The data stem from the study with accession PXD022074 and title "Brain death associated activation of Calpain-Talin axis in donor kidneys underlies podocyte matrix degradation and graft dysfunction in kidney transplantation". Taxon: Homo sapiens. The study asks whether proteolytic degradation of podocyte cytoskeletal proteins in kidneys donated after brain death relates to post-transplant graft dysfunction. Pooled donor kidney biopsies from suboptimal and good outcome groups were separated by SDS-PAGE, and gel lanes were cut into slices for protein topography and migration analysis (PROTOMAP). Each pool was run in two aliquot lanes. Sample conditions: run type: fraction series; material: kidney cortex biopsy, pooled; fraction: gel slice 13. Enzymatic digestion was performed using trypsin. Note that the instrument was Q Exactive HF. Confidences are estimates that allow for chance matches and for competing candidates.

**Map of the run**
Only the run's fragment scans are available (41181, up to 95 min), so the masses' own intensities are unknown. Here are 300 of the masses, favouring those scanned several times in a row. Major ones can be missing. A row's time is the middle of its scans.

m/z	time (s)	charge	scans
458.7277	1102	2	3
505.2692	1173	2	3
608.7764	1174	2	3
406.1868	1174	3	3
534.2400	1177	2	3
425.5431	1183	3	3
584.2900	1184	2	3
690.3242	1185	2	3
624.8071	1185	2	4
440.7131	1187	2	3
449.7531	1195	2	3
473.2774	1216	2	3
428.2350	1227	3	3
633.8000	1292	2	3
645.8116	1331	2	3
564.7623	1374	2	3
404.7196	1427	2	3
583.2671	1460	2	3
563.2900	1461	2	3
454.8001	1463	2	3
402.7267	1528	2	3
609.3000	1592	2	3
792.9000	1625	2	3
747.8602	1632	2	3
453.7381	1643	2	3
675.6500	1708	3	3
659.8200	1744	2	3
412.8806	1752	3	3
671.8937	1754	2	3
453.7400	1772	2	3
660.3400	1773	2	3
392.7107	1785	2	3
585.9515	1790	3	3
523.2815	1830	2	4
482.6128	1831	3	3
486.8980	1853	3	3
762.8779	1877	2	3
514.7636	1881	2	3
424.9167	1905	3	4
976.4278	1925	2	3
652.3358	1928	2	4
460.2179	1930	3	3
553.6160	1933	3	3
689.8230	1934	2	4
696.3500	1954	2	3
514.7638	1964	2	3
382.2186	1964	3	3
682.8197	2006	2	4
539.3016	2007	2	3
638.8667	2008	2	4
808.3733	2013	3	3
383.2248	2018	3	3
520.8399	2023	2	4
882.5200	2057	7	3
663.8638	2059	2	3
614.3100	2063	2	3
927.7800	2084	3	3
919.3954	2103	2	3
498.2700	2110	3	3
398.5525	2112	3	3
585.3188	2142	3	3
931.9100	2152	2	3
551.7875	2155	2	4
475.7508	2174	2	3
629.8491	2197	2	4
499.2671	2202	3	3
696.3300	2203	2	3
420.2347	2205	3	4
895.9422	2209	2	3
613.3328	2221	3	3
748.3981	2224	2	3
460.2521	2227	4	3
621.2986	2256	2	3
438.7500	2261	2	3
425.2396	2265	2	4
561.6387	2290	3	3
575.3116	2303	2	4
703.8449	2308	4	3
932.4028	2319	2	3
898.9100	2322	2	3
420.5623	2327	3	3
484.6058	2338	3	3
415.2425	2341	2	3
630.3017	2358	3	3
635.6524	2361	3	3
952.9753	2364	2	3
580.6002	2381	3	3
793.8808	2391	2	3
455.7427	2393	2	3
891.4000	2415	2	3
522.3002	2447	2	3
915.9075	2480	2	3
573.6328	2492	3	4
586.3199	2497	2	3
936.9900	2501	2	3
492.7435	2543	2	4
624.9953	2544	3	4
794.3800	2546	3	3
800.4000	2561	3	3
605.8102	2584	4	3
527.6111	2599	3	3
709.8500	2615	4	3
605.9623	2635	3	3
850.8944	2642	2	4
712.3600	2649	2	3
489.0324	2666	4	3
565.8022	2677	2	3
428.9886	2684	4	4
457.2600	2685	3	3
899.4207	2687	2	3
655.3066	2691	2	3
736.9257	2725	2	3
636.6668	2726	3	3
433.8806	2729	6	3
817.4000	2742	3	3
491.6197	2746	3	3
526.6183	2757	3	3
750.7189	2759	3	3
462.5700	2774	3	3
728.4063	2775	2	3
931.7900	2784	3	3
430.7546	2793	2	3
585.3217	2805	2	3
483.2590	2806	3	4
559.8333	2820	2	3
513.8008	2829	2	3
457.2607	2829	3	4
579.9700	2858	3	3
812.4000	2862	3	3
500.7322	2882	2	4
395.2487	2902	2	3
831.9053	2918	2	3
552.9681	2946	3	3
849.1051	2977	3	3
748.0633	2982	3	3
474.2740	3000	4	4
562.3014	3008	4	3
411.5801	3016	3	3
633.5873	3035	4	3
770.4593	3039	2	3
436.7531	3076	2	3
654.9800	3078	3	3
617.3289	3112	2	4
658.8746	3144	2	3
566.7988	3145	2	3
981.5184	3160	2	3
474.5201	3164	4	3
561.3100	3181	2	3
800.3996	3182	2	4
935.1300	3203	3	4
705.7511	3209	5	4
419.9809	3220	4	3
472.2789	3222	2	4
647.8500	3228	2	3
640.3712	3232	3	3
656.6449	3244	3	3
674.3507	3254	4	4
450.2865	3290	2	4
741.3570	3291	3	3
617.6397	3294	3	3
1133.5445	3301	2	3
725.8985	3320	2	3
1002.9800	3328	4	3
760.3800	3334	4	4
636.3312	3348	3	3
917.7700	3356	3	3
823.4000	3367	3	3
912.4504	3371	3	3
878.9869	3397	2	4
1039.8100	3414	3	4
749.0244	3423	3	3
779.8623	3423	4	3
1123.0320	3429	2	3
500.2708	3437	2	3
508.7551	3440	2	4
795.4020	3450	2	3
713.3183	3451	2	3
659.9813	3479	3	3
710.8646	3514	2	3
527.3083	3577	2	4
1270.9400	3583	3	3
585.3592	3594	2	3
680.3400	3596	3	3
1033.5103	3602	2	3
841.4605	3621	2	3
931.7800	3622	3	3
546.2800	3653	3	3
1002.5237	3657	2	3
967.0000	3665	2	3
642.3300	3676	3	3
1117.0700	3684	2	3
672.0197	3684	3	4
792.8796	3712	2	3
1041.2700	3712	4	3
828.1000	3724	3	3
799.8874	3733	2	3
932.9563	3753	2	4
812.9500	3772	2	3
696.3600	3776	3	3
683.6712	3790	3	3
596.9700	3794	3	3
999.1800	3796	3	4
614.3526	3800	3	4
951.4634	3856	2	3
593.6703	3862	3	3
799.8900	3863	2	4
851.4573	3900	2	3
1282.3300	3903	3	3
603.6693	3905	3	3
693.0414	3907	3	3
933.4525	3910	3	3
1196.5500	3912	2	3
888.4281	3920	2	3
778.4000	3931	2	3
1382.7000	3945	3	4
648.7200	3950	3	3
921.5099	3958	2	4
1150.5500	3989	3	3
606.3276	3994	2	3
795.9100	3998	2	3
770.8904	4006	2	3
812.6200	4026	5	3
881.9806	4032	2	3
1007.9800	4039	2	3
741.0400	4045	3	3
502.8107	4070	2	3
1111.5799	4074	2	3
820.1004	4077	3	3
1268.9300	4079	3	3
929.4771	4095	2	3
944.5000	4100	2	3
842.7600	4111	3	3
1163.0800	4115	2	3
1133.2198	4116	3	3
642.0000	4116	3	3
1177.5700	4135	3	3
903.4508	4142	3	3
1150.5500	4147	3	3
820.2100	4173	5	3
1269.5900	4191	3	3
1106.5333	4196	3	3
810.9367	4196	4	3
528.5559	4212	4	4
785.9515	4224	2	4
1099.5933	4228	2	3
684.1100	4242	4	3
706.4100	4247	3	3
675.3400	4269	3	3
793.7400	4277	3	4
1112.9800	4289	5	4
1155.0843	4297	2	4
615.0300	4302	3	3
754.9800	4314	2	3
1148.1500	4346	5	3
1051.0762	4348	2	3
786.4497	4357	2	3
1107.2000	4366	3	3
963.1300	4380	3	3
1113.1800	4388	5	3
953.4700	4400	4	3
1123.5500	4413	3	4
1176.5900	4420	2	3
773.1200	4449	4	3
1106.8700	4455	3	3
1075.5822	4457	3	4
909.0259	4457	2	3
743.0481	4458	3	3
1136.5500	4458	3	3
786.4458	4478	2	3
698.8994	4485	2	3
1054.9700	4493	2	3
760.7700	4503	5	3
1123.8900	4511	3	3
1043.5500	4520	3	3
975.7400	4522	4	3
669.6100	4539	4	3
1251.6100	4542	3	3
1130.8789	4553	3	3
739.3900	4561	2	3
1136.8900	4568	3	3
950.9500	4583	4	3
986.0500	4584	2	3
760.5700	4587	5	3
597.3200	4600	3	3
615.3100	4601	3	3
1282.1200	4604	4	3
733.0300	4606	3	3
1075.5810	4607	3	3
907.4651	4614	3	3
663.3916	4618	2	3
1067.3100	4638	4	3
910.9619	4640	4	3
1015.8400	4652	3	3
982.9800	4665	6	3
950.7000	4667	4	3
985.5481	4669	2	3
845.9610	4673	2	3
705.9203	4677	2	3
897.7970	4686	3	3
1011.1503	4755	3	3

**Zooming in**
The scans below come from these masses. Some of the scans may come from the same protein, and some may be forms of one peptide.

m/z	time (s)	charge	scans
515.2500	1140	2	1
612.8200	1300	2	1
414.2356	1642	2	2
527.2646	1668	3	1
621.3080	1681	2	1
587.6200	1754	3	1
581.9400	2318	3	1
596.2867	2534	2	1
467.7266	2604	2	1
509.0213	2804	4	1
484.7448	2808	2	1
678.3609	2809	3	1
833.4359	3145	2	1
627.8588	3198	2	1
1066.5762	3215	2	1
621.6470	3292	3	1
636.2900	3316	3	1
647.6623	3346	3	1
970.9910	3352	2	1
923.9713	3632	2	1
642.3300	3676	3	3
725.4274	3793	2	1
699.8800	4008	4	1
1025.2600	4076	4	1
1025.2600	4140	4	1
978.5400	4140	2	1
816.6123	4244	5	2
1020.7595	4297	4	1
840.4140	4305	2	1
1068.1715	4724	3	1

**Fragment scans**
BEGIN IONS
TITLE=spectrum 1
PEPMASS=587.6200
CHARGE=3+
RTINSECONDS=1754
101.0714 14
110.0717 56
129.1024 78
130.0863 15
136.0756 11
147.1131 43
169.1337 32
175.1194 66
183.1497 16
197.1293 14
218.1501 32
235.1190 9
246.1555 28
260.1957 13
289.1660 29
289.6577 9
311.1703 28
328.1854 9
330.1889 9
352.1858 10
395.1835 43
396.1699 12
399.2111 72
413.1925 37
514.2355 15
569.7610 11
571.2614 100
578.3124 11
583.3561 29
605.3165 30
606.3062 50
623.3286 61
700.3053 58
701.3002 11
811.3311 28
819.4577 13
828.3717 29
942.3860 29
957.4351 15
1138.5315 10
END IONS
Best hit: QFHPLPVNQEGDSHR
ID confidence: 0.99
Source protein: FGGY carbohydrate kinase domain-containing protein (FGGY, Q96C11)
Identified fragments: y1 +R at 175.1194; y3 +SH at 399.2111; y4 +D at 514.2355; y5 +G at 571.2614; y6 +E at 700.3053; y7 +Q at 828.3717; y8 +N at 942.3860; y10 +PV at 1138.5315; y10++ at 569.7610; b3 +QFH at 413.1925; b5 +PL at 623.3286; b7 +PV at 819.4577; y7-NH3 at 811.3311; b3-H2O at 395.1835; b3-NH3 at 396.1699; b5-H2O at 605.3165; b5-NH3 at 606.3062; b6-NH3++ at 352.1858; a1 at 101.0714; int. PV-CO at 169.1337; int. PV at 197.1293; int. HP at 235.1190; int. PVN at 311.1703; immonium H at 110.0717

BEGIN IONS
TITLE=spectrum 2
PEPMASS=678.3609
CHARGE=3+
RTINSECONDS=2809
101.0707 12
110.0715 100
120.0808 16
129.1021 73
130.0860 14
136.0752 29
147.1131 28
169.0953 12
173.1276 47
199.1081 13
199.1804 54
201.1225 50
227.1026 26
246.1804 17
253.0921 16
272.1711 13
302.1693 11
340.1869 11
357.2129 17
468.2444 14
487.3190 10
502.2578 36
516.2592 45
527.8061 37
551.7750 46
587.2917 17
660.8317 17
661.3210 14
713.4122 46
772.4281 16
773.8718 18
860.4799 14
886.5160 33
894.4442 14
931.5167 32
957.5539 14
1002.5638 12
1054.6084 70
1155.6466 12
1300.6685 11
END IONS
Best hit: LIDHMVQGHAAFPELQVK
ID confidence: 0.90
Source protein: FGGY carbohydrate kinase domain-containing protein (FGGY, Q96C11)
Identified fragments: y1 +K at 147.1131; y2 +V at 246.1804; y4 +LQ at 487.3190; y6 +PE at 713.4122; y6++ at 357.2129; y7 +F at 860.4799; y8 +A at 931.5167; y9 +A at 1002.5638; b8 at 894.4442; b9++ +H at 516.2592; b10++ +A at 551.7750; b11++ +A at 587.2917; b12++ +F at 660.8317; b14++ +PE at 773.8718; y1-H2O at 129.1021; y1-NH3 at 130.0860; a2 at 199.1804; int. PE-CO at 199.1081; int. PE at 227.1026; int. DH at 253.0921; int. PEL at 340.1869; int. PELQ at 468.2444; immonium Q at 101.0707; immonium H at 110.0715; immonium F at 120.0808

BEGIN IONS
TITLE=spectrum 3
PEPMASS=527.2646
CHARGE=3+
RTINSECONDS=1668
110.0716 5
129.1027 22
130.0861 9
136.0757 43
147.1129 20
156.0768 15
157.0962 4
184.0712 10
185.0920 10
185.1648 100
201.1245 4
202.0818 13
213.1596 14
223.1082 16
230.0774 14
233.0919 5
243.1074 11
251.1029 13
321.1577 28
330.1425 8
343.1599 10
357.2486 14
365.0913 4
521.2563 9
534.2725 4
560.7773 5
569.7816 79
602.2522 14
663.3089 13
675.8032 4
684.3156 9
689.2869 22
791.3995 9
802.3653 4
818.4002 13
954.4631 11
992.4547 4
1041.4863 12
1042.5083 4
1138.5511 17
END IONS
Best hit: no reliable match

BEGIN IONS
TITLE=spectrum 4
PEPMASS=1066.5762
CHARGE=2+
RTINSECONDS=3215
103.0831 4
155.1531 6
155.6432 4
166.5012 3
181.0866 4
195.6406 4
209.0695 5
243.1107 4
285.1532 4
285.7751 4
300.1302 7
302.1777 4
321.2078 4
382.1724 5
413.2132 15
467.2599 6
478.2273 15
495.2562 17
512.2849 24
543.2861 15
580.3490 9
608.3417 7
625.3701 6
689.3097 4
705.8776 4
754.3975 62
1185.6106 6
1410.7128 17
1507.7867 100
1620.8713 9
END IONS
Best hit: IGNQVLPPGASLGNGLTPEAAR
ID confidence: 0.90
Source protein: FGGY carbohydrate kinase domain-containing protein (FGGY, Q96C11)
Identified fragments: y5 at 543.2861; y12 at 1185.6106; y15 +PGA at 1410.7128; y15++ at 705.8776; y16 +P at 1507.7867; y16++ at 754.3975; y17 +L at 1620.8713; b3 +IGN at 285.1532; b4 +Q at 413.2132; b5 +V at 512.2849; b6 +L at 625.3701; b5-NH3 at 495.2562; b6-NH3 at 608.3417; int. NQ at 243.1107; int. GNQ at 300.1302

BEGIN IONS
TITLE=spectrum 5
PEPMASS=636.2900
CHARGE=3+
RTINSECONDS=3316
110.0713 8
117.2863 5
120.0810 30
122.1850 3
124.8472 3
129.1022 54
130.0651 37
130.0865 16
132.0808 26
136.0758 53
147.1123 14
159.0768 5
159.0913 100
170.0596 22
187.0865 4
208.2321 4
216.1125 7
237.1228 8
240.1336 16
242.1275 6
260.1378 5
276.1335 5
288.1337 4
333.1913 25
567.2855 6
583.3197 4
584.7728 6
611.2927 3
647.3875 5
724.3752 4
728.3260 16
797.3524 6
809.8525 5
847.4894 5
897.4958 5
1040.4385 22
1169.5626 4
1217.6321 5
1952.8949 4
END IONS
Best hit: WTYSAEKGWDDSFWK selected as M+1
ID confidence: 0.99
Source protein: FGGY carbohydrate kinase domain-containing protein (FGGY, Q96C11)
Identified fragments: y1 +K at 147.1123; y2 +W at 333.1913; y4 +SF at 567.2855; y6 +DD at 797.3524; y8 +GW at 1040.4385; y9++ +K at 584.7728; y12++ +SAE at 728.3260; y13++ +Y at 809.8525; b2 +WT at 288.1337; y1-H2O at 129.1022; y1-NH3 at 130.0865; a2 at 260.1378; int. SA at 159.0768; immonium F at 120.0810; immonium Y at 136.0758; immonium W at 159.0913

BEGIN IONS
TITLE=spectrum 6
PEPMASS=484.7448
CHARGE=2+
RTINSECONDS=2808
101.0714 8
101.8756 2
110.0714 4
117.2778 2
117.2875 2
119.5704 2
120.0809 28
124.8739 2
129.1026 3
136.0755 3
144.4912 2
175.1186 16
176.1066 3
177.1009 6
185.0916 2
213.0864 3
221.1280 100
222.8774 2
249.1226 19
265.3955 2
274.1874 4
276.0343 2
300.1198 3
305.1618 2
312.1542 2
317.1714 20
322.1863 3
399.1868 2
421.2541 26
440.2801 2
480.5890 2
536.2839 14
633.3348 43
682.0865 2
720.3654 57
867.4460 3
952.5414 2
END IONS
Best hit: TFSPDVFR
ID confidence: 0.99
Source protein: Probable cysteine--tRNA ligase, mitochondrial (CARS2, Q9HA77)
Identified fragments: y1 +R at 175.1186; y2 +F at 322.1863; y3 +V at 421.2541; y4 +D at 536.2839; y5 +P at 633.3348; y5++ at 317.1714; y6 +S at 720.3654; b2 +TF at 249.1226; y2-NH3 at 305.1618; a2 at 221.1280; int. SP at 185.0916; int. PD at 213.0864; int. SPD at 300.1198; int. PDV at 312.1542; int. SPDV at 399.1868; immonium F at 120.0809

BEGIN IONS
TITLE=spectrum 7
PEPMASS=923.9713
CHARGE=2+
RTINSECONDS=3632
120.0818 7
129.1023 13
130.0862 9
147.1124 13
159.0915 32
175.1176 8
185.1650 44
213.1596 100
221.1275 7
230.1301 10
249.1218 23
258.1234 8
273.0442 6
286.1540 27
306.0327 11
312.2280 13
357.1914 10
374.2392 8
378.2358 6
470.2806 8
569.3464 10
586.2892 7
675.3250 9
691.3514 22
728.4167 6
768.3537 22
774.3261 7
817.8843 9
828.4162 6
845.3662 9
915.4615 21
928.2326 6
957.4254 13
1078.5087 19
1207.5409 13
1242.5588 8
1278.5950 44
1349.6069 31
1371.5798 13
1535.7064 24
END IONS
Best hit: VLVWAAEYSHWMNIK
ID confidence: 0.99
Source protein: UDP-glucuronosyltransferase 2B7 (UGT2B7, P16662)
Identified fragments: y1 +K at 147.1124; y3 +NI at 374.2392; y5 +WM at 691.3514; y6 +H at 828.4162; y7 +S at 915.4615; y8 +Y at 1078.5087; y9 +E at 1207.5409; y10 +A at 1278.5950; y11 +A at 1349.6069; y11++ at 675.3250; y12 +W at 1535.7064; y12++ at 768.3537; y13++ +V at 817.8843; b2 +VL at 213.1596; b3 +V at 312.2280; b5 +WA at 569.3464; y1-H2O at 129.1023; y1-NH3 at 130.0862; a2 at 185.1650; int. WA-CO at 230.1301; int. WA at 258.1234; int. VW at 286.1540; int. VWA at 357.1914; immonium W at 159.0915

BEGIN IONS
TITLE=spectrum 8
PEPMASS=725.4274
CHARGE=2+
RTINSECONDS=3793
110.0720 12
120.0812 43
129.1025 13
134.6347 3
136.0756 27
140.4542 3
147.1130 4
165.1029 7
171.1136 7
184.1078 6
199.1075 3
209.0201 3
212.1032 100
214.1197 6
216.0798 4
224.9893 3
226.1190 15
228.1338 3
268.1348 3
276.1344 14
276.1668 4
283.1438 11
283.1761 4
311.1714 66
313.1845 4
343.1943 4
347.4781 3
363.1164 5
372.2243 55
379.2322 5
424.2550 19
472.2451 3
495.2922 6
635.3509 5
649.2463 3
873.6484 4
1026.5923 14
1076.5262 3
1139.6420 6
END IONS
Best hit: (+26)-ANVIASALAQIPQK
ID confidence: 0.40
Alternatives: none of these (0.60)
Source protein: UDP-glucuronosyltransferase 2B7 (UGT2B7, P16662), if the peptide is right
Identified fragments: y1 +K at 147.1130; y3 +PQ at 372.2243; y10 at 1026.5923; b2 +(+26)-AN at 212.1032; b3 +V at 311.1714; b4 +I at 424.2550; b5 +A at 495.2922; y1-H2O at 129.1025; b7-H2O at 635.3509; a2 at 184.1078; a3 at 283.1761; int. NV at 214.1197; int. PQ at 226.1190; int. LAQ at 313.1845

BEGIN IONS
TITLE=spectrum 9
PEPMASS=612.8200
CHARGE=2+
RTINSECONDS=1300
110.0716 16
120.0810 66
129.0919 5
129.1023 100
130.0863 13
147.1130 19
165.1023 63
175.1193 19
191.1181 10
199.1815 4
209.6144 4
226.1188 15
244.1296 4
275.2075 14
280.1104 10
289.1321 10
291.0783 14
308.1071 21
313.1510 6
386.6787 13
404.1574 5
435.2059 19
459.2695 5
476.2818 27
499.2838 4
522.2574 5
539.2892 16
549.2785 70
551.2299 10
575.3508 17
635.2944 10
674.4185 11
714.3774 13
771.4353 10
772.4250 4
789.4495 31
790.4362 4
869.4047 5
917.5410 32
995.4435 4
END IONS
Best hit: FC(cam)KDVVSNKK
ID confidence: 0.90
Source protein: UDP-glucuronosyltransferase 2B7 (UGT2B7, P16662) (or a close relative)
Identified fragments: y1 +K at 147.1130; y2 +K at 275.2075; y4 +SN at 476.2818; y5 +V at 575.3508; y6 +V at 674.4185; y7 +D at 789.4495; y8 +K at 917.5410; y8++ at 459.2695; y9++ +C(cam) at 539.2892; b2 +FC(cam) at 308.1071; b4 +KD at 551.2299; y1-H2O at 129.1023; y1-NH3 at 130.0863; y7-H2O at 771.4353; y7-NH3 at 772.4250; a2 at 280.1104; int. KD at 244.1296; int. C(cam)K at 289.1321; int. C(cam)KD at 404.1574; immonium F at 120.0810

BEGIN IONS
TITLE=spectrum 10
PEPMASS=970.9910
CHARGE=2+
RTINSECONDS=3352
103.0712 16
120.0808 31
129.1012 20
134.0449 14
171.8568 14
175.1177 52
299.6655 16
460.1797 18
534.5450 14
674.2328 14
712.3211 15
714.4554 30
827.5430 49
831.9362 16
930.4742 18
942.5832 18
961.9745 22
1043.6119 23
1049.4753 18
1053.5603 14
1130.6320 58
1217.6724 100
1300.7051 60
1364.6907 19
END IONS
Best hit: VDFNTM(ox)SSTDLLNALKR
ID confidence: 0.90
Source protein: UDP-glucuronosyltransferase 2B7 (UGT2B7, P16662)
Identified fragments: y1 +R at 175.1177; y6 at 714.4554; y7 +L at 827.5430; y9 +TD at 1043.6119; y10 +S at 1130.6320; y11 +S at 1217.6724; y12-CH4SO at 1300.7051; parent-H2O++ at 961.9745; immonium F at 120.0808

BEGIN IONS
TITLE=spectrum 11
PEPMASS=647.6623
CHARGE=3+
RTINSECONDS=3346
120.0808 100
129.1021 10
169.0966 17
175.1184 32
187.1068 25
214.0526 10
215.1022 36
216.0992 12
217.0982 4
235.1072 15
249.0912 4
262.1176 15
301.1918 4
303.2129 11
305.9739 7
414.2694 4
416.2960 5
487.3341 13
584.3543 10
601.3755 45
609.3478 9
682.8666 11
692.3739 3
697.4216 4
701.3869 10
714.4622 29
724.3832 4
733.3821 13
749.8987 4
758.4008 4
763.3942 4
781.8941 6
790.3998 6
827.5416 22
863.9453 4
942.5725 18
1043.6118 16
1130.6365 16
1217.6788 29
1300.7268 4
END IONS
The same neutral mass as scan 10, in a different charge state and at about the same time. The peaks in common include scan 10's y1, y6, y7, y9, y10 and y11.
Best hit: VDFNTM(ox)SSTDLLNALKR
ID confidence: 0.99
Source protein: UDP-glucuronosyltransferase 2B7 (UGT2B7, P16662)
Identified fragments: y1 +R at 175.1184; y2 +K at 303.2129; y3 +L at 416.2960; y4 +A at 487.3341; y5 +N at 601.3755; y5++ at 301.1918; y6 +L at 714.4622; y7 +L at 827.5416; y7++ at 414.2694; y8 +D at 942.5725; y9 +T at 1043.6118; y10 +S at 1130.6365; y11 +S at 1217.6788; y11++ at 609.3478; y12++ +M(ox) at 682.8666; y13++ +T at 733.3821; y14++ +N at 790.3998; y15++ +F at 863.9453; b2 +VD at 215.1022; y5-NH3 at 584.3543; y6-NH3 at 697.4216; y13-CH4SO++ at 701.3869; y13-H2O++ at 724.3832; y14-NH3++ at 781.8941; a2 at 187.1068; int. NT at 216.0992; int. TM(ox) at 249.0912; int. FN at 262.1176; immonium F at 120.0808

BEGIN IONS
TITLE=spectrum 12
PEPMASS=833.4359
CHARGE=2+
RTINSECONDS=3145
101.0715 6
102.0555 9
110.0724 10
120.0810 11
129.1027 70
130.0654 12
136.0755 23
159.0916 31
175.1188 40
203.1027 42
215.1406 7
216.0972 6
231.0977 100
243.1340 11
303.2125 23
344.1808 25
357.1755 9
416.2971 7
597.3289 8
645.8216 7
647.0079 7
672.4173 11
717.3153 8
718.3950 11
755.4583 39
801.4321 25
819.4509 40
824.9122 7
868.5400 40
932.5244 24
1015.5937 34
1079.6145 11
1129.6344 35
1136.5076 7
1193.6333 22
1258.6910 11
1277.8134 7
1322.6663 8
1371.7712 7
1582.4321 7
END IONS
Best hit: TELENFIM(ox)QQIKR
ID confidence: 0.99
Source protein: UDP-glucuronosyltransferase 2B7 (UGT2B7, P16662)
Identified fragments: y1 +R at 175.1188; y2 +K at 303.2125; y3 +I at 416.2971; y5 +QQ at 672.4173; y6 +M(ox) at 819.4509; y7 +I at 932.5244; y8 +F at 1079.6145; y9 +N at 1193.6333; y9++ at 597.3289; y10 +E at 1322.6663; y11++ +L at 718.3950; b2 +TE at 231.0977; b3 +L at 344.1808; y7-CH4SO at 868.5400; y10-CH4SO at 1258.6910; y11-CH4SO at 1371.7712; b6-NH3 at 717.3153; a2 at 203.1027; parent-CH4SO++ at 801.4321; parent-NH3++ at 824.9122; int. EL-CO at 215.1406; int. EL at 243.1340; int. LEN at 357.1755; immonium Q at 101.0715; immonium E at 102.0555; immonium F at 120.0810

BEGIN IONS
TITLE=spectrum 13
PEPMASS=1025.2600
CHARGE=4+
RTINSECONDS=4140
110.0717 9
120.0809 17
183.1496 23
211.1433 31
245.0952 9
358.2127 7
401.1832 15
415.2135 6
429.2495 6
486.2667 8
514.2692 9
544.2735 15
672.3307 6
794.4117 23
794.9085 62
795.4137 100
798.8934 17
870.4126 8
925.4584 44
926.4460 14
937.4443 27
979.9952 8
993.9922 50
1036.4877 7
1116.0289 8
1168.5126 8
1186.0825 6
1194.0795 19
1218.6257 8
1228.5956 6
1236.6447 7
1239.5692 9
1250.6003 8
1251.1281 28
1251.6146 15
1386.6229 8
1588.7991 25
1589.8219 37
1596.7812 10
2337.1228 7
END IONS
Best hit: AFITHGGAN(deam)GIYEAIYHGIPM(ox)VGIPLFADQPDNIAHMK selected as M+2
ID confidence: 0.90
Source protein: UDP-glucuronosyltransferase 2B7 (UGT2B7, P16662)
Identified fragments: y3 +HMK at 415.2135; y8 at 925.4584; y11 +ADQ at 1239.5692; y12 +F at 1386.6229; y14 +PL at 1596.7812; y14++ at 798.8934; b9 at 870.4126; b18++ at 937.4443; b19++ +I at 993.9922; b21++ +PM(ox) at 1116.0289; b23++ +VG at 1194.0795; b24++ +I at 1250.6003; y9-NH3 at 1036.4877; int. PLF at 358.2127; int. PM(ox)VG at 401.1832; int. PLFA at 429.2495; int. PM(ox)VGI at 514.2692; int. PLFAD at 544.2735; int. PLFADQ at 672.3307; immonium H at 110.0717; immonium F at 120.0809

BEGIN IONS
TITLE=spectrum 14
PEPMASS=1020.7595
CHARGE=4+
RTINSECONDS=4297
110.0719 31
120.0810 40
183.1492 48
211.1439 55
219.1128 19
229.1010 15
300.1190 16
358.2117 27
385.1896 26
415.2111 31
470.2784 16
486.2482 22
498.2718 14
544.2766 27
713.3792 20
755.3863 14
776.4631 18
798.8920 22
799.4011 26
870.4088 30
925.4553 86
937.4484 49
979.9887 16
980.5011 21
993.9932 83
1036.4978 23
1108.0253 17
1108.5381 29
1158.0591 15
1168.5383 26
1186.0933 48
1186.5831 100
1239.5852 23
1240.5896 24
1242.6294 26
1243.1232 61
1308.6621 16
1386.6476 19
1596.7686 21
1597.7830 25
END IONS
Best hit: AFITHGGAN(deam)GIYEAIYHGIPMVGIPLFADQPDNIAHMK
ID confidence: 0.85
Alternatives: none of these (0.15)
Source protein: UDP-glucuronosyltransferase 2B7 (UGT2B7, P16662)
Identified fragments: y3 +HMK at 415.2111; y4 +A at 486.2482; y6 +NI at 713.3792; y8 +PD at 925.4553; y10 +DQ at 1168.5383; y11 +A at 1239.5852; y12 +F at 1386.6476; y14 +PL at 1596.7686; y14++ at 798.8920; b2 +AF at 219.1128; b8 at 755.3863; b9 +N(deam) at 870.4088; b18++ at 937.4484; b19++ +I at 993.9932; b21++ +PM at 1108.0253; b23++ +VG at 1186.0933; b24++ +I at 1242.6294; y9-NH3 at 1036.4978; int. IP-CO at 183.1492; int. IP at 211.1439; int. PM at 229.1010; int. PLF at 358.2117; int. PMVG at 385.1896; int. PMVGI at 498.2718; int. PLFAD at 544.2766; immonium H at 110.0719; immonium F at 120.0810; y11 M+1 at 1240.5896; b24++ M+1 at 1243.1232; y14 M+1 at 1597.7830

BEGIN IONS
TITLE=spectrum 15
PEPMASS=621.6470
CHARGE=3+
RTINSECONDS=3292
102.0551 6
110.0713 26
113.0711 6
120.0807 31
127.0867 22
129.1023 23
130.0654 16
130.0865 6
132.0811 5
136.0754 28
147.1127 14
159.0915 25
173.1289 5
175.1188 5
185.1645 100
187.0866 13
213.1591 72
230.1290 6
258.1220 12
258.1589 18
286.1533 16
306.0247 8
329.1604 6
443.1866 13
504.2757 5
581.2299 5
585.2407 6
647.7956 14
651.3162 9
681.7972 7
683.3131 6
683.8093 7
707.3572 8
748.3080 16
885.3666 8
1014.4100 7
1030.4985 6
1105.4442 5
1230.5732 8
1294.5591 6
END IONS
Against scan 7, the neutral mass is about 15.99 Da heavier. Shared peaks include scan 7's b2 and y1. Moved by the same mass, divided by the ion's charge: that scan's y5 to 707.3572, y11++ to 683.3131.
Best hit: VLVWAAEYSHWM(ox)NIK
ID confidence: 0.90
Source protein: UDP-glucuronosyltransferase 2B7 (UGT2B7, P16662)
Identified fragments: y1 +K at 147.1127; y5 at 707.3572; y10++ at 647.7956; y11++ +A at 683.3131; b2 +VL at 213.1591; y1-H2O at 129.1023; y1-NH3 at 130.0865; y11-CH4SO++ at 651.3162; a2 at 185.1645; int. WA-CO at 230.1290; int. WA at 258.1220; int. VW-CO at 258.1589; int. VW at 286.1533; int. WAA at 329.1604; immonium E at 102.0551; immonium H at 110.0713; immonium Y at 136.0754; immonium W at 159.0915; y11++ M+1 at 683.8093

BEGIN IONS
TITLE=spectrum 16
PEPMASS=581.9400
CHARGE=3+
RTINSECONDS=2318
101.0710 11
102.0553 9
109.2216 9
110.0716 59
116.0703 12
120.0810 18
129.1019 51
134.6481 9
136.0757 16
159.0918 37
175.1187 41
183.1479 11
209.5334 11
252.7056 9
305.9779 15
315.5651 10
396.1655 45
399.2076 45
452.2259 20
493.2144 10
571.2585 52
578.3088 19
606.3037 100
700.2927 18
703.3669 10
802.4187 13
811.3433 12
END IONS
Compared with scan 1, the neutral mass is about 17.04 Da lighter. The peaks in common include scan 1's y1, y3, y5 and y6. Moved by the same mass: scan 1's b7 to 802.4187.
Best hit: (pyro)-QFHPLPVNQEGDSHR
ID confidence: 0.90
Source protein: FGGY carbohydrate kinase domain-containing protein (FGGY, Q96C11)
Identified fragments: y1 +R at 175.1187; y3 +SH at 399.2076; y5 +GD at 571.2585; y6 +E at 700.2927; b3 +(pyro)-QFH at 396.1655; b4 +P at 493.2144; b5 +L at 606.3037; b6 +P at 703.3669; b7 +V at 802.4187; y7-NH3 at 811.3433; a5 at 578.3088; immonium Q at 101.0710; immonium E at 102.0553; immonium H at 110.0716; immonium F at 120.0810

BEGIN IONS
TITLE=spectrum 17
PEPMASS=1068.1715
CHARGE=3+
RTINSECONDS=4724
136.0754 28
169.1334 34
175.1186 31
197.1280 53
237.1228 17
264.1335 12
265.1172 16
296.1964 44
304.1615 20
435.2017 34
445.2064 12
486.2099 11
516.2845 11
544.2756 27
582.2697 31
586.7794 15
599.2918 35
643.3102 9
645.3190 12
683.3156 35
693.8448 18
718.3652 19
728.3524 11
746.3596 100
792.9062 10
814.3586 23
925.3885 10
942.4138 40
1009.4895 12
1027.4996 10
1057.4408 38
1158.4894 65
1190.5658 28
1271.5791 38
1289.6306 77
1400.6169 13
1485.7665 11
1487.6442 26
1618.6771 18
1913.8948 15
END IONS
Best hit: HSGGFIFPPSYVPVVMSELTDQMTFMER
ID confidence: 0.99
Source protein: UDP-glucuronosyltransferase 2B7 (UGT2B7, P16662)
Identified fragments: y1 +R at 175.1186; y2 +E at 304.1615; y3 +M at 435.2017; y4 +F at 582.2697; y5 +T at 683.3156; y6 +M at 814.3586; y7 +Q at 942.4138; y8 +D at 1057.4408; y9 +T at 1158.4894; y10 +L at 1271.5791; y11 +E at 1400.6169; y12 +S at 1487.6442; y13 +M at 1618.6771; y16 +PVV at 1913.8948; b5 at 486.2099; b6 +I at 599.2918; b7 +F at 746.3596; b10 +PPS at 1027.4996; b11 +Y at 1190.5658; b12 +V at 1289.6306; b12++ at 645.3190; b13++ +P at 693.8448; b14 +V at 1485.7665; b15++ +V at 792.9062; y7-NH3 at 925.3885; b7-H2O at 728.3524; b10-H2O at 1009.4895; b11-H2O++ at 586.7794; a7 at 718.3652; int. VP-CO at 169.1334; int. VP at 197.1280; int. VPV at 296.1964; int. PPSY at 445.2064; int. PPSYV at 544.2756; int. PVVMSE at 643.3102; immonium Y at 136.0754

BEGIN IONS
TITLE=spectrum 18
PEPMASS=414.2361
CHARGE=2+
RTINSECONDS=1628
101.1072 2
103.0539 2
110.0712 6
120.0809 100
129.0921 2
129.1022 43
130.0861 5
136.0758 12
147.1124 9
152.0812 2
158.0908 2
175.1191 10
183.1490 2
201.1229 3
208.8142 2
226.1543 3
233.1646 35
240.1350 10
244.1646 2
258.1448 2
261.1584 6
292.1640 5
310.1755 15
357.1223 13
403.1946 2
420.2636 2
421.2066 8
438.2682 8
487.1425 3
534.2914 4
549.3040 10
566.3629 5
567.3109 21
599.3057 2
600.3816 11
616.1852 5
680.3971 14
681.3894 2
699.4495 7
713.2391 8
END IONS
Best hit: FLPPEPK
ID confidence: 0.65
Alternatives: none of these (0.35)
Source protein: Acetylcholinesterase (ACHE, P22303), if the peptide is right
Identified fragments: y1 +K at 147.1124; y2 +P at 244.1646; y5 +PPE at 567.3109; y6 +L at 680.3971; b2 +FL at 261.1584; y1-H2O at 129.1022; y1-NH3 at 130.0861; y2-H2O at 226.1543; y5-H2O at 549.3040; a2 at 233.1646; int. PPEP at 421.2066; immonium K at 101.1072; immonium F at 120.0809

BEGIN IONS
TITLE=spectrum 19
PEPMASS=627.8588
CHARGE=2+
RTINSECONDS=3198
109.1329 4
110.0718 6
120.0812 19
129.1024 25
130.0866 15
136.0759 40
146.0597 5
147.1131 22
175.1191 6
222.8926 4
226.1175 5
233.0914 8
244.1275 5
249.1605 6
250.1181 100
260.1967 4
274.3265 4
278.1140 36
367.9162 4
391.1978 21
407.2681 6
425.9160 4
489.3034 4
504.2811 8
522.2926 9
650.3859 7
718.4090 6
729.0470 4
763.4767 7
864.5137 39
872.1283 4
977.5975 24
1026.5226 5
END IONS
Best hit: NYITIKDFLK
ID confidence: 0.99
Source protein: Probable cysteine--tRNA ligase, mitochondrial (CARS2, Q9HA77)
Identified fragments: y1 +K at 147.1131; y2 +L at 260.1967; y3 +F at 407.2681; y4 +D at 522.2926; y5 +K at 650.3859; y6 +I at 763.4767; y7 +T at 864.5137; y8 +I at 977.5975; y8++ at 489.3034; b2 +NY at 278.1140; b3 +I at 391.1978; y1-H2O at 129.1024; y1-NH3 at 130.0866; y4-H2O at 504.2811; a2 at 250.1181; int. KD at 244.1275; immonium F at 120.0812; immonium Y at 136.0759

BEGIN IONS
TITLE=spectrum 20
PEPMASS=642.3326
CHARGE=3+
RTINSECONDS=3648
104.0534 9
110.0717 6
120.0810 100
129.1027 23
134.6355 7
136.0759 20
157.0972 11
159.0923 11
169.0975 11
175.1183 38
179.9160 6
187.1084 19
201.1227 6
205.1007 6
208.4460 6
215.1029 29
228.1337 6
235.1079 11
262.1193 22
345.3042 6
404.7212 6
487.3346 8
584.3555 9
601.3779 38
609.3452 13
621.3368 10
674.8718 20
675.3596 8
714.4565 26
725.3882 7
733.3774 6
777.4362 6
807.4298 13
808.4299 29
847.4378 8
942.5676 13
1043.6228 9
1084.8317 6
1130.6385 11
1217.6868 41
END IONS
Compared with scan 11, the neutral mass is about 15.99 Da lighter. Recurring here: scan 11's y4, y5, y6, y8, y9, y10, y11 and y11++. Moved by the same mass, divided by the ion's charge: that scan's y12++ to 674.8718, y13++ to 725.3882.
Best hit: VDFNTMSSTDLLNALKR
ID confidence: 0.99
Source protein: UDP-glucuronosyltransferase 2B7 (UGT2B7, P16662)
Identified fragments: y1 +R at 175.1183; y4 +ALK at 487.3346; y5 +N at 601.3779; y6 +L at 714.4565; y8 +DL at 942.5676; y9 +T at 1043.6228; y10 +S at 1130.6385; y11 +S at 1217.6868; y11++ at 609.3452; y12++ +M at 674.8718; y13++ +T at 725.3882; b2 +VD at 215.1029; y5-NH3 at 584.3555; y15-NH3++ at 847.4378; a2 at 187.1084; int. LN at 228.1337; int. FN at 262.1193; immonium M at 104.0534; immonium F at 120.0810

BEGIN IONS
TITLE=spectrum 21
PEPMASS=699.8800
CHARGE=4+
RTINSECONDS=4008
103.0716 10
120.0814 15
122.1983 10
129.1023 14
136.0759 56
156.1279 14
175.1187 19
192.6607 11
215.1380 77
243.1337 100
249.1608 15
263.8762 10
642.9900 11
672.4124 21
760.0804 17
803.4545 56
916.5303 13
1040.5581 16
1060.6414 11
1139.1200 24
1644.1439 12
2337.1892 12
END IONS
Best hit: IEIYPTSLTKTELENFIMQQIKR selected as M+1
ID confidence: 0.70
Alternatives: IEIYPTSLTKTELEN(deam)FIMQQIKR (0.20)
Source protein: UDP-glucuronosyltransferase 2B7 (UGT2B7, P16662)
Identified fragments, assuming the first: y1 +R at 175.1187; y5 at 672.4124; y6 +M at 803.4545; y7 +I at 916.5303; y19++ at 1139.1200; b2 +IE at 243.1337; a2 at 215.1380; immonium F at 120.0814; immonium Y at 136.0759

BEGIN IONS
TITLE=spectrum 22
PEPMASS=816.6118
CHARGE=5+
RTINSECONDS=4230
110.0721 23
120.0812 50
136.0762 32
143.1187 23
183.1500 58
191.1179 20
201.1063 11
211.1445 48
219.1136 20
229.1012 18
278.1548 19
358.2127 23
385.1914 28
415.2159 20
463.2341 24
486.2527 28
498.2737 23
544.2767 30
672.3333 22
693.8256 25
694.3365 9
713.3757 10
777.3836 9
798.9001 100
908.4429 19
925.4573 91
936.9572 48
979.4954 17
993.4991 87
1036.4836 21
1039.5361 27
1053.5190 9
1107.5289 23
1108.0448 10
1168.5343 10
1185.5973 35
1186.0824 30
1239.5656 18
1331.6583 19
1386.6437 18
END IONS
Compared with scan 14, this peptide measures about 0.99 Da lighter. Recurring here: that scan's y3, y4, y6, y8, y10, y11, y12 and y14++. Moved by the same mass, divided by the ion's charge: that scan's b18++ to 936.9572, b19++ to 993.4991, b21++ to 1107.5289, b23++ to 1185.5973.
Best hit: AFITHGGANGIYEAIYHGIPMVGIPLFADQPDNIAHMK
ID confidence: 0.90
Source protein: UDP-glucuronosyltransferase 2B7 (UGT2B7, P16662)
Identified fragments: y2 +MK at 278.1548; y3 +H at 415.2159; y4 +A at 486.2527; y6 +NI at 713.3757; y8 +PD at 925.4573; y8++ at 463.2341; y9 +Q at 1053.5190; y10 +D at 1168.5343; y11 +A at 1239.5656; y12 +F at 1386.6437; y12++ at 693.8256; y14++ +PL at 798.9001; b2 +AF at 219.1136; b11 at 1039.5361; b13 +YE at 1331.6583; b17++ at 908.4429; b18++ +G at 936.9572; b19++ +I at 993.4991; b21++ +PM at 1107.5289; b23++ +VG at 1185.5973; y9-NH3 at 1036.4836; a2 at 191.1179; int. IP-CO at 183.1500; int. PM-CO at 201.1063; int. IP at 211.1445; int. PM at 229.1012; int. PLF at 358.2127; int. PMVG at 385.1914; int. PMVGI at 498.2737; int. PLFAD at 544.2767; int. PLFADQ at 672.3333; immonium H at 110.0721; immonium F at 120.0812; immonium Y at 136.0762

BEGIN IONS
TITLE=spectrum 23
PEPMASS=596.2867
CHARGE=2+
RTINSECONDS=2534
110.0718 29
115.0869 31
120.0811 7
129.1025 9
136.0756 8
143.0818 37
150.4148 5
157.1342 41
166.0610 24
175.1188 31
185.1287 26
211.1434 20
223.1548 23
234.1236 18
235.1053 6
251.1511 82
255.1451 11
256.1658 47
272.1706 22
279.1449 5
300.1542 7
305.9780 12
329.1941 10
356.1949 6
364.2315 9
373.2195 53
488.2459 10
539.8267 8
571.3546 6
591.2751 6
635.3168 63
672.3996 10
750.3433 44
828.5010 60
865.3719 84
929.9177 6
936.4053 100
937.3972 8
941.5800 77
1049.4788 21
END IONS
Best hit: AALADDFDTPR
ID confidence: 0.99
Source protein: Probable cysteine--tRNA ligase, mitochondrial (CARS2, Q9HA77)
Identified fragments: y1 +R at 175.1188; y2 +P at 272.1706; y3 +T at 373.2195; y4 +D at 488.2459; y5 +F at 635.3168; y6 +D at 750.3433; y7 +D at 865.3719; y8 +A at 936.4053; y9 +L at 1049.4788; b2 +AA at 143.0818; b3 +L at 256.1658; y2-NH3 at 255.1451; y3-NH3 at 356.1949; a2 at 115.0869; int. AL-CO at 157.1342; int. AL at 185.1287; int. LAD at 300.1542; immonium F at 120.0811

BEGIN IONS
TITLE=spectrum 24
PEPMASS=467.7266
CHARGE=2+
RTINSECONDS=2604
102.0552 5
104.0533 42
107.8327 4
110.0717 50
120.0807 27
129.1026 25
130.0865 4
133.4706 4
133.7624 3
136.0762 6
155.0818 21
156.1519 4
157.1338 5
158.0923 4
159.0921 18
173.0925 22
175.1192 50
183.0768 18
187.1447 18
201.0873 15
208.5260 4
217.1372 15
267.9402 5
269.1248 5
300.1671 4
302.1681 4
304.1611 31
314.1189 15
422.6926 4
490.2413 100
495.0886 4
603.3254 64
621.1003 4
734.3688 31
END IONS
Best hit: EAMLWER
ID confidence: 0.99
Source protein: Probable cysteine--tRNA ligase, mitochondrial (CARS2, Q9HA77) (or a close relative)
Identified fragments: y1 +R at 175.1192; y2 +E at 304.1611; y3 +W at 490.2413; y4 +L at 603.3254; y4++ at 302.1681; y5 +M at 734.3688; b2 +EA at 201.0873; y1-NH3 at 158.0923; b2-H2O at 183.0768; b3-H2O at 314.1189; a1 at 102.0552; a2 at 173.0925; immonium M at 104.0533; immonium W at 159.0921

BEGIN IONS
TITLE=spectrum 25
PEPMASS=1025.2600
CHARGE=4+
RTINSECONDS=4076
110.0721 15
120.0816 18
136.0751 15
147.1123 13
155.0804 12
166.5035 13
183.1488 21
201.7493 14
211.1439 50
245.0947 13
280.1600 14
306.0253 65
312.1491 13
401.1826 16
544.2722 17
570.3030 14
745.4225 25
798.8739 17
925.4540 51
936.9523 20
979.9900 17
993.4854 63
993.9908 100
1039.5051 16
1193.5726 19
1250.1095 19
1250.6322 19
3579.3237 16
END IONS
Best hit: AFITHGGANGIYEAIYHGIPM(ox)VGIPLFADQPDNIAHMK selected as M+3
ID confidence: 0.40
Alternatives: AFITHGGAN(deam)GIYEAIYHGIPM(ox)VGIPLFADQPDNIAHMK selected as M+2 (0.10); AFITHGGANGIYEAIYHGIPM(ox)VGIPLFADQ(deam)PDNIAHMK selected as M+2 (0.05); none of these (0.45)
Source protein: UDP-glucuronosyltransferase 2B7 (UGT2B7, P16662), if the peptide is right
Identified fragments, assuming the first: y1 +K at 147.1123; y8 at 925.4540; b5 at 570.3030; b18++ at 936.9523; b19++ +I at 993.4854; b23++ at 1193.5726; b24++ +I at 1250.1095; int. PM(ox)VG at 401.1826; int. PLFAD at 544.2722; immonium H at 110.0721; immonium F at 120.0816; immonium Y at 136.0751; b19++ M+1 at 993.9908

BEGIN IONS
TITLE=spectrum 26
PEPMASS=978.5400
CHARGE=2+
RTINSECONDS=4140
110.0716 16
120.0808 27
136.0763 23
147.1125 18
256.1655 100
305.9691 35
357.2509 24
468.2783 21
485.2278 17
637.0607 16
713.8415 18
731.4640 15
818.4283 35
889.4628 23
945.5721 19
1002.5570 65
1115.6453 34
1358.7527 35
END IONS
Best hit: AALVDQSGVLLAFADQPIK
ID confidence: 0.90
Source protein: FGGY carbohydrate kinase domain-containing protein (FGGY, Q96C11)
Identified fragments: y1 +K at 147.1125; y3 +PI at 357.2509; y7 at 818.4283; y8 +A at 889.4628; y9 +L at 1002.5570; y10 +L at 1115.6453; y13 +SGV at 1358.7527; b3 +AAL at 256.1655; y4-NH3 at 468.2783; immonium F at 120.0808

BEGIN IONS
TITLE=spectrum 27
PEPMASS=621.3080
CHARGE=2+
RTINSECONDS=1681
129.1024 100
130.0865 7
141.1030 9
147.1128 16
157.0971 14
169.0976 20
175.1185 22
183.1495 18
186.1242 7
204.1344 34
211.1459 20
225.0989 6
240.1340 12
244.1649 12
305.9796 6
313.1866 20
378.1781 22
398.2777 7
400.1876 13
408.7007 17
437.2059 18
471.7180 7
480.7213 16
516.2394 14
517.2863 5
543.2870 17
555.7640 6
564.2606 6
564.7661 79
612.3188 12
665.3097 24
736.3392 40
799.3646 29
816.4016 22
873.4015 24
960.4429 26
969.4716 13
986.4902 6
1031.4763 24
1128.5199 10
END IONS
Best hit: (ac)-NVIM(ox)WLDHR
ID confidence: 0.35
Alternatives: none of these (0.65)
Source protein: FGGY carbohydrate kinase domain-containing protein (FGGY, Q96C11), if the peptide is right
Identified fragments: y1 +R at 175.1185; y6 at 873.4015; y6++ at 437.2059; y7 +I at 986.4902; y8++ +V at 543.2870; b4 at 516.2394; y7-NH3 at 969.4716

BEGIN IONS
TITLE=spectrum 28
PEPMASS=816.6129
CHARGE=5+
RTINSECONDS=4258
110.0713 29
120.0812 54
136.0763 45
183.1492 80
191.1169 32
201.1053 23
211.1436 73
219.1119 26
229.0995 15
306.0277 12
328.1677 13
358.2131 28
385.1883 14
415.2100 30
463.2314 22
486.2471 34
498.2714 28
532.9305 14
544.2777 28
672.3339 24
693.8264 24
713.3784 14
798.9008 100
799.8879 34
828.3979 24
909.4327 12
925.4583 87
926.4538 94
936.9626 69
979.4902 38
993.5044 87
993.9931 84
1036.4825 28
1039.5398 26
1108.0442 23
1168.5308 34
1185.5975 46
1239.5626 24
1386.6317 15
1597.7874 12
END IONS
The same precursor as scan 22 and at about the same time. Recurring here: that scan's y6, y8, y8++, y10, y11, y12, y12++ and y14++.
Best hit: AFITHGGANGIYEAIYHGIPMVGIPLFADQPDNIAHMK
ID confidence: 0.90
Source protein: UDP-glucuronosyltransferase 2B7 (UGT2B7, P16662)
Identified fragments: y3 +HMK at 415.2100; y4 +A at 486.2471; y6 +NI at 713.3784; y7 +D at 828.3979; y8 +P at 925.4583; y8++ at 463.2314; y10 +DQ at 1168.5308; y11 +A at 1239.5626; y12 +F at 1386.6317; y12++ at 693.8264; y14++ +PL at 798.9008; y14+++ at 532.9305; b2 +AF at 219.1119; b10 at 926.4538; b11 +I at 1039.5398; b18++ at 936.9626; b19++ +I at 993.5044; b23++ at 1185.5975; y9-NH3 at 1036.4825; b2-H2O at 201.1053; b10-NH3 at 909.4327; a2 at 191.1169; int. IP-CO at 183.1492; int. IP at 211.1436; int. PM at 229.0995; int. PMV at 328.1677; int. PLF at 358.2131; int. PMVG at 385.1883; int. PMVGI at 498.2714; int. PLFAD at 544.2777; int. PLFADQ at 672.3339; immonium H at 110.0713; immonium F at 120.0812; immonium Y at 136.0763

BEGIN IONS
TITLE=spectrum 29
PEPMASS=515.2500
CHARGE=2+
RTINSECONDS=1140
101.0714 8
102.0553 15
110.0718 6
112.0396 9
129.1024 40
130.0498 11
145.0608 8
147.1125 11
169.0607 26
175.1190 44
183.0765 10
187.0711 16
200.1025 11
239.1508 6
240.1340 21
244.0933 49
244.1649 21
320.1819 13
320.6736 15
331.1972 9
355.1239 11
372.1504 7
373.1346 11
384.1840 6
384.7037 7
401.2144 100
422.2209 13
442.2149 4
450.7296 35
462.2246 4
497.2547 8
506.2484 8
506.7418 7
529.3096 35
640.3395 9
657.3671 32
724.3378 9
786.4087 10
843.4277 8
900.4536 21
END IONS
Best hit: (ac)-SGGEQKPER
ID confidence: 0.99
Source protein: FGGY carbohydrate kinase domain-containing protein (FGGY, Q96C11)
Identified fragments: y1 +R at 175.1190; y3 +PE at 401.2144; y4 +K at 529.3096; y5 +Q at 657.3671; y6 +E at 786.4087; y7 +G at 843.4277; y7++ at 422.2209; y8 +G at 900.4536; y8++ at 450.7296; b1 +(ac)-S at 130.0498; b2 +G at 187.0711; b3 +G at 244.0933; b4 +E at 373.1346; y3-NH3 at 384.1840; y5-NH3 at 640.3395; y5-H2O++ at 320.1819; y5-NH3++ at 320.6736; y6-H2O++ at 384.7037; y8-NH3++ at 442.2149; b2-H2O at 169.0607; b4-H2O at 355.1239; a1 at 102.0553; parent-H2O++ at 506.2484; parent-NH3++ at 506.7418; int. GGEQ at 372.1504; immonium Q at 101.0714

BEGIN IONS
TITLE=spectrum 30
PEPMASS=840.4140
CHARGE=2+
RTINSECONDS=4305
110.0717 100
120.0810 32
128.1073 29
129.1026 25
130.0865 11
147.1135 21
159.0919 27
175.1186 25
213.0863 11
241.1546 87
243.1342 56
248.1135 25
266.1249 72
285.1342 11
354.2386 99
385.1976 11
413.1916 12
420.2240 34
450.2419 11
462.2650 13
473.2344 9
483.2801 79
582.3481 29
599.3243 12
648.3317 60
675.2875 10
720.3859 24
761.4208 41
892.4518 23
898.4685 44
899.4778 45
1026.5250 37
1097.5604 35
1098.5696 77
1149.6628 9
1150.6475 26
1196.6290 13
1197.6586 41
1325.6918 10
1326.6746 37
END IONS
Best hit: AGHFFDLPDFLSWK
ID confidence: 0.90
Source protein: FGGY carbohydrate kinase domain-containing protein (FGGY, Q96C11)
Identified fragments: y1 +K at 147.1135; y3 +SW at 420.2240; y7 at 892.4518; b3 +AGH at 266.1249; b4 +F at 413.1916; b6 +FD at 675.2875; y1-H2O at 129.1026; y1-NH3 at 130.0865; b3-H2O at 248.1135; a4 at 385.1976; immonium H at 110.0717; immonium F at 120.0810; immonium W at 159.0919

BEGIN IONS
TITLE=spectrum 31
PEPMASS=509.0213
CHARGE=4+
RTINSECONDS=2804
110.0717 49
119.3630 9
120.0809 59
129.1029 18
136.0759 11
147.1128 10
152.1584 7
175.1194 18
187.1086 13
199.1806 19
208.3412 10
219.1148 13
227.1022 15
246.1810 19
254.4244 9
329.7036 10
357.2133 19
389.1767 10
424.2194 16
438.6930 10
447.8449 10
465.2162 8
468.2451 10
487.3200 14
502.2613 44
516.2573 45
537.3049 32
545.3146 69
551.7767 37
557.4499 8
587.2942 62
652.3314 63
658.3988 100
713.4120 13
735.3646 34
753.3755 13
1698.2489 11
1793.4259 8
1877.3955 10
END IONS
Same neutral mass as scan 2, in a different charge state and at about the same time. Shared peaks include scan 2's b9++, b10++, b11++, y1, y2, y4, y6 and y6++.
Best hit: LIDHMVQGHAAFPELQVK
ID confidence: 0.90
Source protein: FGGY carbohydrate kinase domain-containing protein (FGGY, Q96C11)
Identified fragments: y1 +K at 147.1128; y2 +V at 246.1810; y4 +LQ at 487.3200; y6 +PE at 713.4120; y6++ at 357.2133; b9++ at 516.2573; b10++ +A at 551.7767; b11++ +A at 587.2942; y1-H2O at 129.1029; a2 at 199.1806; int. PELQ at 468.2451; immonium H at 110.0717; immonium F at 120.0809

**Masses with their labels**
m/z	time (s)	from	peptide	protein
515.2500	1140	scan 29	(ac)-SGGEQKPER	FGGY
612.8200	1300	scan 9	FC(cam)KDVVSNKK	UGT2B7 (or a close relative)
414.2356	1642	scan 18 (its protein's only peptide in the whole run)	FLPPEPK (uncertain)	ACHE, if the peptide is right (rests on one peptide)
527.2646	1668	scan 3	not assigned	-
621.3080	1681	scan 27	(ac)-NVIM(ox)WLDHR (only a guess)	FGGY, if the peptide is right
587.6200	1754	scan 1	QFHPLPVNQEGDSHR	FGGY
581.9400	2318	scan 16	(pyro)-QFHPLPVNQEGDSHR	FGGY
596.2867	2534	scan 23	AALADDFDTPR	CARS2
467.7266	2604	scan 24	EAMLWER	CARS2 (or a close relative)
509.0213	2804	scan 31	LIDHMVQGHAAFPELQVK	FGGY
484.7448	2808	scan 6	TFSPDVFR	CARS2
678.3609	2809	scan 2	LIDHMVQGHAAFPELQVK	FGGY
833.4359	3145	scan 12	TELENFIM(ox)QQIKR	UGT2B7
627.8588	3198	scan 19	NYITIKDFLK	CARS2
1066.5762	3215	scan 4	IGNQVLPPGASLGNGLTPEAAR	FGGY
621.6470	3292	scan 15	VLVWAAEYSHWM(ox)NIK	UGT2B7
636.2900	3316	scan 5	WTYSAEKGWDDSFWK selected as M+1	FGGY
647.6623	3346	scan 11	VDFNTM(ox)SSTDLLNALKR	UGT2B7
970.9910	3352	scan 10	VDFNTM(ox)SSTDLLNALKR	UGT2B7
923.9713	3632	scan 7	VLVWAAEYSHWMNIK	UGT2B7
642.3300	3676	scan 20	VDFNTMSSTDLLNALKR	UGT2B7
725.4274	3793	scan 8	(+26)-ANVIASALAQIPQK (only a guess)	UGT2B7, if the peptide is right
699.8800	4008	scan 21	IEIYPTSLTKTELENFIMQQIKR selected as M+1 (uncertain)	UGT2B7
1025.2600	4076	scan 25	AFITHGGANGIYEAIYHGIPM(ox)VGIPLFADQPDNIAHMK selected as M+3 (only a guess)	UGT2B7, if the peptide is right
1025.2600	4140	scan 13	AFITHGGAN(deam)GIYEAIYHGIPM(ox)VGIPLFADQPDNIAHMK selected as M+2	UGT2B7
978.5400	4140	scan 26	AALVDQSGVLLAFADQPIK	FGGY
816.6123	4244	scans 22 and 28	AFITHGGANGIYEAIYHGIPMVGIPLFADQPDNIAHMK	UGT2B7
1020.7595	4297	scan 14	AFITHGGAN(deam)GIYEAIYHGIPMVGIPLFADQPDNIAHMK	UGT2B7
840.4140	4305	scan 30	AGHFFDLPDFLSWK	FGGY
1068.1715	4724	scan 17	HSGGFIFPPSYVPVVMSELTDQMTFMER	UGT2B7

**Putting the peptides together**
- Scans 1, 2, 4, 5, 16, 26, 29, 30 and 31: 7 peptides of FGGY carbohydrate kinase domain-containing protein (FGGY, Q96C11). These scans cover residues 2-10, 24-42, 95-109, 165-178, 194-208, 223-244 and 337-354 of its 551 residues. Scan 27 may belong here too.
- Scans 6, 19, 23 and 24: 4 peptides of Probable cysteine--tRNA ligase, mitochondrial (CARS2, Q9HA77). These scans cover residues 324-341, 392-398 and 408-418 of its 564 residues. 1 of the peptides could also come from a close relative.
- Scans 7, 9, 10, 11, 12, 13, 14, 15, 17, 20, 21, 22 and 28: 7 peptides of UDP-glucuronosyltransferase 2B7 (UGT2B7, P16662). These scans cover residues 26-40, 74-96, 126-135, 183-210, 370-407 and 415-431 of its 529 residues. 1 of the peptides could also come from a close relative. Scans 8 and 25 may belong here too.